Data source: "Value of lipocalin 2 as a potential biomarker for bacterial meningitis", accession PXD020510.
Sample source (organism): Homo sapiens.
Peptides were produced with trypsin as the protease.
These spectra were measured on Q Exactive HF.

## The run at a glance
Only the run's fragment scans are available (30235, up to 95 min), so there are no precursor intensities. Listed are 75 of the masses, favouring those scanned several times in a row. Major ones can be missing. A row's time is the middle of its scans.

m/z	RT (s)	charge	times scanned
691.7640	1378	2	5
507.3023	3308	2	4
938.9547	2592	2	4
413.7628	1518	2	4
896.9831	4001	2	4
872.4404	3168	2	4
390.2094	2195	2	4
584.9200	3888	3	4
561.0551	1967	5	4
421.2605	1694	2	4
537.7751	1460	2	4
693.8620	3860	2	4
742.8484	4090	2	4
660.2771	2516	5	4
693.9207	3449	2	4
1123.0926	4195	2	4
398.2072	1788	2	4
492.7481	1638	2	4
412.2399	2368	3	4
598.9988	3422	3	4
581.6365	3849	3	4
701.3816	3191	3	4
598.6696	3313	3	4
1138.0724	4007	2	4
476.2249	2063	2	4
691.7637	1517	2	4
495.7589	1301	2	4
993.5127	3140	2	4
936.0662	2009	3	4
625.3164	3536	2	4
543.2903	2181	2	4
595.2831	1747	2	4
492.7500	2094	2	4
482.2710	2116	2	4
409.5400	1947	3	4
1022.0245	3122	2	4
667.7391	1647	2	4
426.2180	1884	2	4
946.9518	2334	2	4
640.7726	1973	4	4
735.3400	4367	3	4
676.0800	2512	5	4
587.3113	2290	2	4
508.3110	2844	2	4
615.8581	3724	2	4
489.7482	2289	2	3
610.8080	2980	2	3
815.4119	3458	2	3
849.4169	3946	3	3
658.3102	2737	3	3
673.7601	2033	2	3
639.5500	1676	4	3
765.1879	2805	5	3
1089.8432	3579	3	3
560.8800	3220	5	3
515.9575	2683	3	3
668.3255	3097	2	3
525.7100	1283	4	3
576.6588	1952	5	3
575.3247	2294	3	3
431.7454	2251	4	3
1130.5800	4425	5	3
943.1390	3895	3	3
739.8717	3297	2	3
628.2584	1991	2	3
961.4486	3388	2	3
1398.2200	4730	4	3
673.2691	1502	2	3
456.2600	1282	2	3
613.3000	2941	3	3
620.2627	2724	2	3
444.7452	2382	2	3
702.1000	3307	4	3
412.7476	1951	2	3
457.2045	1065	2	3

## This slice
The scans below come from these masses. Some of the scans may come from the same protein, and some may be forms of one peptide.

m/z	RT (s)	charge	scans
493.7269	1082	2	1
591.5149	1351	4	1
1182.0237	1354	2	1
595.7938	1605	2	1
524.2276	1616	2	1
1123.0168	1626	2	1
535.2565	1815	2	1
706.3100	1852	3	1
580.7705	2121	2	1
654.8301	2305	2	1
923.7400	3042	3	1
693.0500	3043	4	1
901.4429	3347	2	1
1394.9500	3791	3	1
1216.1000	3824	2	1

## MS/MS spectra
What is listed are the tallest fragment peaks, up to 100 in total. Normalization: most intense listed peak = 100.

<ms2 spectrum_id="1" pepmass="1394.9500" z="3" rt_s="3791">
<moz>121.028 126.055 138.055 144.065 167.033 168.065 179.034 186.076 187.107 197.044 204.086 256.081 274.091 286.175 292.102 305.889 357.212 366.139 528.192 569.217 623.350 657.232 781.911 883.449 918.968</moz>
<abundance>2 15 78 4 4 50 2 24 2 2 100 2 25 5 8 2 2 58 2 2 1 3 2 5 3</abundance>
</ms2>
Assignment: no reliable match

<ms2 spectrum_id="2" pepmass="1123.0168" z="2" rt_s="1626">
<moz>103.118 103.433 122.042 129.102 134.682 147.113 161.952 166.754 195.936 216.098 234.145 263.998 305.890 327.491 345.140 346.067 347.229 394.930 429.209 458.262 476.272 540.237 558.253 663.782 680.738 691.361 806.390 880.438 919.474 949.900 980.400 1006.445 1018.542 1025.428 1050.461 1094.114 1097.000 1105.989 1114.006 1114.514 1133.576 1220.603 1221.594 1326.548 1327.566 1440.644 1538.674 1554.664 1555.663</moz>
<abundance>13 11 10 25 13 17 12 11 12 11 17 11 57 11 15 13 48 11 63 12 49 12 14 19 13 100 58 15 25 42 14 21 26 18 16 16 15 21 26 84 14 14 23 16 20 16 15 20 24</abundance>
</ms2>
Assignment: KANDESNEHSDVIDSQELSK
Confidence: almost certain
Alternatives: none close
Fragment ions: y1 147.113, y2 234.145, y3 347.229, y4 476.272, y6 691.361, y7 806.390, y8 919.474, y9 1018.542, y10 1133.576, y11 1220.603, b4 429.209, b5 558.253, b9 1025.428, b12 1326.548, b12^2+ 663.782, b14 1554.664, b17^2+ 949.900, b18^2+ 1006.445, y1-H2O 129.102, y4-H2O 458.262, y19-NH3^2+ 1050.461, b5-H2O 540.237, prec-H2O^2+ 1114.006, internal SQ 216.098, internal SQE 345.140, b14 13C 1555.663

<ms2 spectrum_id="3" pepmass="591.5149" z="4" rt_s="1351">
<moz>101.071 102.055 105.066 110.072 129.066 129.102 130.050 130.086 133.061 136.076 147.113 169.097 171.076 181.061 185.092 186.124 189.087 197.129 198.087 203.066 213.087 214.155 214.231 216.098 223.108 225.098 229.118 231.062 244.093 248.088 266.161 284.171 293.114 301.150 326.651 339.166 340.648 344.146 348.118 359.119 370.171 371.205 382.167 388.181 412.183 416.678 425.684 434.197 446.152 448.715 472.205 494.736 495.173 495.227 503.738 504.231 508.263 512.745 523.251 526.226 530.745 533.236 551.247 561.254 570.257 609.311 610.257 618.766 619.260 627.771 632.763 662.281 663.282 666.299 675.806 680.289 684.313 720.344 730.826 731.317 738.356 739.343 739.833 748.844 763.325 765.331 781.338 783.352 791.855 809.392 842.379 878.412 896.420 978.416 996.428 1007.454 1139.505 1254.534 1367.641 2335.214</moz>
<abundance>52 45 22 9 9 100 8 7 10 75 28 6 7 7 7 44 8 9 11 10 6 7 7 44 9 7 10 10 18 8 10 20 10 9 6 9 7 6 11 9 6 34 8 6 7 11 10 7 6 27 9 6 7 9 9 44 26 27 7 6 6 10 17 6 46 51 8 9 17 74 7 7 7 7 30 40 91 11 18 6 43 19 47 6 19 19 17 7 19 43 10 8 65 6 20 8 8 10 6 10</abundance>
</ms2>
Assignment: GKDSYETSQLDDQSAETHSHK
Confidence: almost certain
Alternatives: none close
Fragment ions: y1 147.113, y2 284.171, y3 371.205, y4 508.263, y5 609.311, y6 738.356, y7 809.392, y8 896.420, y8^2+ 448.715, y9^2+ 512.745, y10 1139.505, y10^2+ 570.257, y11 1254.534, y11^2+ 627.771, y12^2+ 684.313, y14^2+ 791.855, y15^2+ 842.379, b2 186.124, b3 301.150, b4 388.181, b5 551.247, b6 680.289, b6^2+ 340.648, b7 781.338, b9 996.428, y1-H2O 129.102, y1-NH3 130.086, y2-H2O 266.161, y6-H2O 720.344, y8-H2O 878.412, y9-NH3 1007.454, y9-H2O^2+ 503.738, y9-NH3^2+ 504.231, y10-H2O^2+ 561.254, y11-H2O^2+ 618.766, y11-NH3^2+ 619.260, y12-NH3^2+ 675.806, y13-H2O^2+ 739.343, y13-NH3^2+ 739.833, y14-NH3^2+ 783.352, b2-NH3 169.097, b4-H2O 370.171, b5-H2O 533.236, b6-H2O 662.281, b7-H2O 763.325, b7-H2O^2+ 382.167, b8-H2O^2+ 425.684, b9-H2O 978.416, a5 523.251, internal TS-H2O 171.076, internal TS 189.087, internal SQ-H2O 198.087, internal DS 203.066, internal SQ 216.098, internal HS 225.098, internal LD 229.118, internal DD 231.062, internal DQ 244.093, internal YE 293.114, internal LDD 344.146, internal DDQ 359.119, internal DDQS 446.152, internal QLDD 472.205, internal DSYE 495.173, imm(Q) 101.071, imm(E) 102.055, imm(H) 110.072, imm(Y) 136.076

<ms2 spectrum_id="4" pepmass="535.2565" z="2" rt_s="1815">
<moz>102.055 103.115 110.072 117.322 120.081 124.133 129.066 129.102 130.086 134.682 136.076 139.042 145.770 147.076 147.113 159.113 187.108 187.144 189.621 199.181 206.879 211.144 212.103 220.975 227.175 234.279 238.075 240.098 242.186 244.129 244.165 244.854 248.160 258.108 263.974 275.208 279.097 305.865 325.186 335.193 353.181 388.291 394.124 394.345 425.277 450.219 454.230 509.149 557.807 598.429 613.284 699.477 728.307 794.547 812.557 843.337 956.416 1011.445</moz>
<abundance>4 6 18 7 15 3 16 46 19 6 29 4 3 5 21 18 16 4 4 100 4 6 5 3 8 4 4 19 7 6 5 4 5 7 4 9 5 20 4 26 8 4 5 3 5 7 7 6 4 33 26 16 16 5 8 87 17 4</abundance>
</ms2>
Assignment: LIDDYDSTK
Confidence: almost certain
Alternatives: none close
Fragment ions: y1 147.113, y2 248.160, y3 335.193, y4 450.219, y5 613.284, y6 728.307, y7 843.337, y8 956.416, b2 227.175, y1-H2O 129.102, y1-NH3 130.086, a2 199.181, internal DY 279.097, internal DDY 394.124, internal DDYD 509.149, imm(Y) 136.076

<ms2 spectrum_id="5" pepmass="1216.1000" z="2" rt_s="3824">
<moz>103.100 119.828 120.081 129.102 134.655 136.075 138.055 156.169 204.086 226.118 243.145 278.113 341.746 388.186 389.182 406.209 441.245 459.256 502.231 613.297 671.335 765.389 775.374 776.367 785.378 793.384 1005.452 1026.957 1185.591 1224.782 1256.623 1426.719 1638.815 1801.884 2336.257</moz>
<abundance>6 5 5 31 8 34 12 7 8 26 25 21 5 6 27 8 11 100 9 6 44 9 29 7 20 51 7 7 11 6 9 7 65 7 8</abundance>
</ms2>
Assignment: (-17.03)-QLYNKYPDAVATWLNPDPSQK
Confidence: almost certain
Alternatives: none close
Fragment ions: y4 459.256, y6 671.335, y7 785.378, y10 1185.591, y11 1256.623, y13 1426.719, y15 1638.815, y16 1801.884, b3 388.186, b4 502.231, b6 793.384, b8 1005.452, y1-H2O 129.102, y4-H2O 441.245, b5-NH3 613.297, b6-H2O 775.374, b6-NH3 776.367, a6 765.389, internal NK 243.145, internal YN 278.113, internal YNK 406.209, imm(Y) 136.075

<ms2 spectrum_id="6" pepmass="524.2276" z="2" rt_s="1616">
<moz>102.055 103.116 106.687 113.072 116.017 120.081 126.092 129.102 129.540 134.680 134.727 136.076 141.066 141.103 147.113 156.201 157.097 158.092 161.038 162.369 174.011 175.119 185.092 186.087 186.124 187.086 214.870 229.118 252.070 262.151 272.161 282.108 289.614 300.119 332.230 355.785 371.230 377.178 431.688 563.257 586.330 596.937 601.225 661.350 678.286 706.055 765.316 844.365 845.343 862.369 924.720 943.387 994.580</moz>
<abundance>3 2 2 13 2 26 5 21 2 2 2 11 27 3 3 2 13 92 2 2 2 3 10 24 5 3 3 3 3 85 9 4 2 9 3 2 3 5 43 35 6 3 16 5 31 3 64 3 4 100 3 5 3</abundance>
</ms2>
Assignment: NAPSDWDSR
Confidence: almost certain
Alternatives: none close
Fragment ions: y1 175.119, y2 262.151, y3 377.178, y4 563.257, y5 678.286, y6 765.316, y7 862.369, y7^2+ 431.688, b2 186.087, y7-H2O 844.365, y7-NH3 845.343, a2 158.092, internal PS-CO 157.097, internal PS 185.092, internal PSD-H2O 282.108, internal PSD 300.119, internal PSDWD 601.225

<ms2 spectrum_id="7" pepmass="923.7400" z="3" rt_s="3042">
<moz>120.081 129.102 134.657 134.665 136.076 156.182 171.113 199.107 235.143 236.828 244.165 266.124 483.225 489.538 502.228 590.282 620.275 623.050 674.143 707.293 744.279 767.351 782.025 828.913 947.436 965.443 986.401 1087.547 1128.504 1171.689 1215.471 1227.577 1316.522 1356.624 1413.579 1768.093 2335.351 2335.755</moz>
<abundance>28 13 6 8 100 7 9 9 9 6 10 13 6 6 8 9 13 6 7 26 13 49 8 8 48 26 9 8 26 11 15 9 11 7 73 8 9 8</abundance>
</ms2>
Assignment: HQPQEFPTYVEPTNDEIC[+119.0041]EAFR
Confidence: less likely
Alternatives: none close
Fragment ions: y5 744.279, y7 986.401, y9 1215.471, y10 1316.522, y11 1413.579, y11^2+ 707.293, b2 266.124, b5 620.275, b6 767.351, b8 965.443, b8^2+ 483.225, b9 1128.504, b10 1227.577, b11 1356.624, b8-H2O 947.436, internal PT-CO 171.113, internal PT 199.107, internal PQEF 502.228, internal PTYVE 590.282, imm(F) 120.081, imm(Y) 136.076

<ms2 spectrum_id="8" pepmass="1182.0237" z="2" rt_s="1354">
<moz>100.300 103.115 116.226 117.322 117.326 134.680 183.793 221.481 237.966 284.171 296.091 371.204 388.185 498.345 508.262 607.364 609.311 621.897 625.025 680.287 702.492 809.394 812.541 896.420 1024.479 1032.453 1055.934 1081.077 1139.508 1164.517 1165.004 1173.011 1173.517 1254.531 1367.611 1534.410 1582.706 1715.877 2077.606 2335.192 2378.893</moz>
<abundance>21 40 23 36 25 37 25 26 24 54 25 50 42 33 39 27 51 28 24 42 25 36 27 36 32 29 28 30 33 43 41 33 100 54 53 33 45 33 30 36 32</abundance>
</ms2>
Same neutral mass as scan 3, in a different charge state and at about the same time. Shared peaks include that scan's y2, y3, y4, y5, y7, y8, y10 and y11.
Assignment: GKDSYETSQLDDQSAETHSHK
Confidence: almost certain
Alternatives: none close
Fragment ions: y2 284.171, y3 371.204, y4 508.262, y5 609.311, y7 809.394, y8 896.420, y9 1024.479, y10 1139.508, y11 1254.531, y12 1367.611, y14 1582.706, b4 388.185, b6 680.287, prec-H2O^2+ 1173.011, prec-NH3^2+ 1173.517

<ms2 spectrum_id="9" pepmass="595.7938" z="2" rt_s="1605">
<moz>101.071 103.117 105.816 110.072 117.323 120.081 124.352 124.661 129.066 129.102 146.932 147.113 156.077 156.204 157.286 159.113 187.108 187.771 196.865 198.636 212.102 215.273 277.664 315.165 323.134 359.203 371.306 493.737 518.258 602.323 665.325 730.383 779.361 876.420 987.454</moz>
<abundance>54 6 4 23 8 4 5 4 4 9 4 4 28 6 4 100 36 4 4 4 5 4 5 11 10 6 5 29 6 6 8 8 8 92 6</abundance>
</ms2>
Assignment: SVQPNFQQDK
Confidence: almost certain
Alternatives: none close
Fragment ions: y1 147.113, y4 518.258, y5 665.325, y6 779.361, y7 876.420, b2 187.108, b3 315.165, y1-H2O 129.102, y8-NH3 987.454, y8-H2O^2+ 493.737, a2 159.113, internal PN 212.102, imm(Q) 101.071, imm(F) 120.081

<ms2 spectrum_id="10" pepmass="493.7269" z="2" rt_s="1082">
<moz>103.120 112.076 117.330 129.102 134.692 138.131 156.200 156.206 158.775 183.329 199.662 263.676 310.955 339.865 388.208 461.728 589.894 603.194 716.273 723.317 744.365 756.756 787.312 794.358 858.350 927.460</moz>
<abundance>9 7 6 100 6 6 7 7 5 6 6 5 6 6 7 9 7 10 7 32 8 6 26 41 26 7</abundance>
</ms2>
Assignment: KAALSM[+15.9949]C[+119.0041]K
Confidence: about even
Alternatives: none close
Fragment ions: y4 603.194, y5 716.273, y6 787.312, y7 858.350, y1-H2O 129.102, y6-CH4SO 723.317, y7-CH4SO 794.358, prec-CH4SO^2+ 461.728

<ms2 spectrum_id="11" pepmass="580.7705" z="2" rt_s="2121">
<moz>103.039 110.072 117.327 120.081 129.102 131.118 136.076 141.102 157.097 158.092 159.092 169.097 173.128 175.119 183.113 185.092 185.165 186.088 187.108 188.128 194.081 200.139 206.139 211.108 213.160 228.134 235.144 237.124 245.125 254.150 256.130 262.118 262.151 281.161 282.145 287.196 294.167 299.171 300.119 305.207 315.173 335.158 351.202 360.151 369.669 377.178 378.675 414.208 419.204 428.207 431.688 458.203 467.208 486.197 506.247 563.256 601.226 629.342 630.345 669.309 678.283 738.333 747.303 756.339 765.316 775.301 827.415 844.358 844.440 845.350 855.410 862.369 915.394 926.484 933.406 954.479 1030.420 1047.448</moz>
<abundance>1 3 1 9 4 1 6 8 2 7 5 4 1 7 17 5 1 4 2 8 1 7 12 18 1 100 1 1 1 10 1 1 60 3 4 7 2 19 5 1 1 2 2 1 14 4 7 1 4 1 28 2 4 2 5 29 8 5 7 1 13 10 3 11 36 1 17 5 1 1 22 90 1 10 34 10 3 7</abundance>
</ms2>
Against scan 6, this peptide measures about 113.09 Da heavier. Shared peaks include scan 6's y1, y2, y3, y4, y5, y6, y7 and y7^2+. Moved by the same mass: that scan's b2 to 299.171 (b3 here).
Assignment: LNAPSDWDSR
Confidence: almost certain
Alternatives: none close
Fragment ions: y1 175.119, y2 262.151, y3 377.178, y4 563.256, y5 678.283, y6 765.316, y7 862.369, y7^2+ 431.688, y8 933.406, y8^2+ 467.208, y9 1047.448, b2 228.134, b3 299.171, y1-NH3 158.092, y2-NH3 245.125, y3-NH3 360.151, y6-H2O 747.303, y7-H2O 844.358, y8-H2O 915.394, y8-H2O^2+ 458.203, y9-NH3 1030.420, b2-NH3 211.108, b3-H2O 281.161, b3-NH3 282.145, a2 200.139, internal AP-CO 141.102, internal PS-CO 157.097, internal AP 169.097, internal PS 185.092, internal NA 186.088, internal APS 256.130, internal PSD 300.119, internal PSDW 486.197, internal PSDWD 601.226, imm(W) 159.092

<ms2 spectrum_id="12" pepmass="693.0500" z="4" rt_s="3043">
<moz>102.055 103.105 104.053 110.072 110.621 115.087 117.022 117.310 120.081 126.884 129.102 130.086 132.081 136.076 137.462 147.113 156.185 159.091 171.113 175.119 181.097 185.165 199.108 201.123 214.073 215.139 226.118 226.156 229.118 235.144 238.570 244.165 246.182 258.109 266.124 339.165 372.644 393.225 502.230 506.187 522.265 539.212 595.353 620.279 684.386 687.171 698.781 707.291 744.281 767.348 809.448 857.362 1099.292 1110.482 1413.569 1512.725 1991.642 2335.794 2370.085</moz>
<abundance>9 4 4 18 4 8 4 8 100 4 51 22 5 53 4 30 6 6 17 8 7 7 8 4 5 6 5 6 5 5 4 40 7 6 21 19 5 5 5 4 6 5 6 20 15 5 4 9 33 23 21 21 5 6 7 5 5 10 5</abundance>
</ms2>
Assignment: HQPQEFPTYVEPTNDEIC[+119.0041]EAFR
Confidence: about even
Alternatives: none close
Fragment ions: y1 175.119, y3 393.225, y4 522.265, y5 744.281, y5^2+ 372.644, y6 857.362, y11 1413.569, y11^2+ 707.291, b2 266.124, b5 620.279, b6 767.348, y11-NH3^2+ 698.781, internal PT-CO 171.113, internal PT-H2O 181.097, internal PT 199.108, internal VE-CO 201.123, internal QP 226.118, internal VE 229.118, internal QE 258.109, internal PQEF 502.230, imm(E) 102.055, imm(H) 110.072, imm(F) 120.081, imm(Y) 136.076

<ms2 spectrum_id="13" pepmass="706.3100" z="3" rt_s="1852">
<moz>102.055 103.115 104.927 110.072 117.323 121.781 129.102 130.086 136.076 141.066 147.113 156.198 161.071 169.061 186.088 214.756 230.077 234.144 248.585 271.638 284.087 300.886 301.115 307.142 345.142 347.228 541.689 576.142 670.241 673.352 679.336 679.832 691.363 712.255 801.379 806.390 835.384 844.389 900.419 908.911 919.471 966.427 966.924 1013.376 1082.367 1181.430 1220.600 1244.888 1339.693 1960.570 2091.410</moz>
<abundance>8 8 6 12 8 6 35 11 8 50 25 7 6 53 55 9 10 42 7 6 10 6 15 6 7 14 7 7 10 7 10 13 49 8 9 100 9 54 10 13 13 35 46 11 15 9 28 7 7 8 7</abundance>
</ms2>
Against scan 2, the neutral mass is about 128.11 Da lighter. The peaks in common include that scan's y1, y2, y3, y6, y7, y8 and y11.
Assignment: ANDESNEHSDVIDSQELSK
Confidence: highly likely
Alternatives: none close
Fragment ions: y1 147.113, y2 234.144, y3 347.228, y6 691.363, y7 806.390, y8 919.471, y11 1220.600, y12^2+ 679.336, y15^2+ 844.389, y16^2+ 908.911, y17^2+ 966.427, b2 186.088, b3 301.115, y1-H2O 129.102, y1-NH3 130.086, y6-H2O 673.352, y15-H2O^2+ 835.384, b2-NH3 169.061, b3-NH3 284.087, b10-NH3 1082.367, b10-NH3^2+ 541.689, b11-NH3 1181.430, internal ND 230.077, internal SQE 345.142, imm(E) 102.055, imm(H) 110.072, y12^2+ 13C 679.832, y17^2+ 13C 966.924

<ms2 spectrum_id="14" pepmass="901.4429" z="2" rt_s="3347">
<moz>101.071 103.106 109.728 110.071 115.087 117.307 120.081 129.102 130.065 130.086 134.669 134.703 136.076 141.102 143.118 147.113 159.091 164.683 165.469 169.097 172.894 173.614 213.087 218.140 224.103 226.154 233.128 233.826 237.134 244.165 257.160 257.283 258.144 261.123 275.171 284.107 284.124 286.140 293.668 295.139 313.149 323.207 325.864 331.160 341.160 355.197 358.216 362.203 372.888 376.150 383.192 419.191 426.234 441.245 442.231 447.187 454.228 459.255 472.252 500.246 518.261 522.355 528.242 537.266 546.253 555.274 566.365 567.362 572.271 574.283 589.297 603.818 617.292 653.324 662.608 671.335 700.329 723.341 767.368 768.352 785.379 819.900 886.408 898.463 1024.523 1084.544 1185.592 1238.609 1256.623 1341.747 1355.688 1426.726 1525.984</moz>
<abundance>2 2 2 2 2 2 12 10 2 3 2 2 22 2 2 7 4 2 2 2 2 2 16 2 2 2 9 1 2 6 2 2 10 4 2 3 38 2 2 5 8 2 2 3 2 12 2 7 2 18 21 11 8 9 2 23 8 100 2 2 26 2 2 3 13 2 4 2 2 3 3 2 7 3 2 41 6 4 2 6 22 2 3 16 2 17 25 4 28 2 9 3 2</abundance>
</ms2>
Relative to scan 5, this peptide measures about 629.31 Da lighter. Shared peaks include that scan's y4, y6, y7, y10, y11 and y13.
Assignment: YPDAVATWLNPDPSQK
Confidence: almost certain
Alternatives: none close
Fragment ions: y1 147.113, y2 275.171, y3 362.203, y4 459.255, y5 574.283, y6 671.335, y7 785.379, y8 898.463, y9 1084.544, y10 1185.592, y11 1256.623, y12 1355.688, y13 1426.726, y15^2+ 819.900, b2 261.123, b3 376.150, b4 447.187, b5 546.253, b6 617.292, y1-H2O 129.102, y1-NH3 130.086, y2-H2O 257.160, y2-NH3 258.144, y4-H2O 441.245, y4-NH3 442.231, y6-H2O 653.324, y7-H2O 767.368, y7-NH3 768.352, y11-H2O 1238.609, b5-H2O 528.242, b7-H2O 700.329, b8-H2O 886.408, a2 233.128, a4 419.191, a5 518.261, a6 589.297, internal PD 213.087, internal PDA 284.124, internal DAV 286.140, internal PSQ-H2O 295.139, internal PSQ 313.149, internal PDAV 383.192, internal PDAVA 454.228, internal ATWL 472.252, internal PDAVAT 555.274, imm(Q) 101.071, imm(Y) 136.076, imm(W) 159.091

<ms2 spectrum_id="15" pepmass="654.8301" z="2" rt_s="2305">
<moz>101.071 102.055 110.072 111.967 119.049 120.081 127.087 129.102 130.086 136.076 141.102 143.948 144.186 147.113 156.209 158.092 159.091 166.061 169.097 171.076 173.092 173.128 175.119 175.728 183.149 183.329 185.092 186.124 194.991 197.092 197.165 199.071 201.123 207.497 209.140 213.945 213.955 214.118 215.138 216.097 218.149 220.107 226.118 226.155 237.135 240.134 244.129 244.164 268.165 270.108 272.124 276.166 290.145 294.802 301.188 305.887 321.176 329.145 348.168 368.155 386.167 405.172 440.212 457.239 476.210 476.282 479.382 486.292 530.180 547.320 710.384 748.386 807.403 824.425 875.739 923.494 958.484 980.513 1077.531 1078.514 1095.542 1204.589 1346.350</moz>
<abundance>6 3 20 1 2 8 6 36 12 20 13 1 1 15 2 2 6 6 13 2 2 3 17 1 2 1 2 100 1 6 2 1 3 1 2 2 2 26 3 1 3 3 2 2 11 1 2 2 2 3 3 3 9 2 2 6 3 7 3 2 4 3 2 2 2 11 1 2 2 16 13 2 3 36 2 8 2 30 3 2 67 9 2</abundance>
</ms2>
Assignment: NVDGVNYASITR
Confidence: almost certain
Alternatives: none close
Fragment ions: y1 175.119, y2 276.166, y4 476.282, y5 547.320, y6 710.384, y7 824.425, y8 923.494, y9 980.513, y10 1095.542, b2 214.118, b3 329.145, b4 386.167, y1-NH3 158.092, y7-NH3 807.403, y10-H2O 1077.531, y10-NH3 1078.514, b2-NH3 197.092, b4-H2O 368.155, a2 186.124, internal SI-CO 173.128, internal SI 201.123, internal IT 215.138, internal VDG 272.124, imm(Y) 136.076

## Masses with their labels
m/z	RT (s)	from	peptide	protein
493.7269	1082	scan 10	KAALSM[+15.9949]C[+119.0041]K (only a guess)	PTGDS, if the peptide is right
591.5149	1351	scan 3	GKDSYETSQLDDQSAETHSHK	SPP1
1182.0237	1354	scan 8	GKDSYETSQLDDQSAETHSHK	SPP1
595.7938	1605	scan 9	SVQPNFQQDK	PTGDS
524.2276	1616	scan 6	NAPSDWDSR	SPP1
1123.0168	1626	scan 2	KANDESNEHSDVIDSQELSK	SPP1
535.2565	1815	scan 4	LIDDYDSTK	SCG3
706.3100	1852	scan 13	ANDESNEHSDVIDSQELSK	SPP1
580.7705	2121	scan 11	LNAPSDWDSR	SPP1
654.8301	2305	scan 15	NVDGVNYASITR	CTSZ
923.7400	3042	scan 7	HQPQEFPTYVEPTNDEIC[+119.0041]EAFR (only a guess)	GC, if the peptide is right
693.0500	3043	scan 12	HQPQEFPTYVEPTNDEIC[+119.0041]EAFR (only a guess)	GC, if the peptide is right
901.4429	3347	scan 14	YPDAVATWLNPDPSQK	SPP1
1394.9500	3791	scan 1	not assigned	-
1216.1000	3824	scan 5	(-17.03)-QLYNKYPDAVATWLNPDPSQK	SPP1

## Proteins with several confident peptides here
- Scans 2, 3, 5, 6, 8, 11, 13 and 14: 7 peptides of Osteopontin (SPP1, P10451). These scans cover residues 31-51, 211-241 and 249-268 of its 314 residues.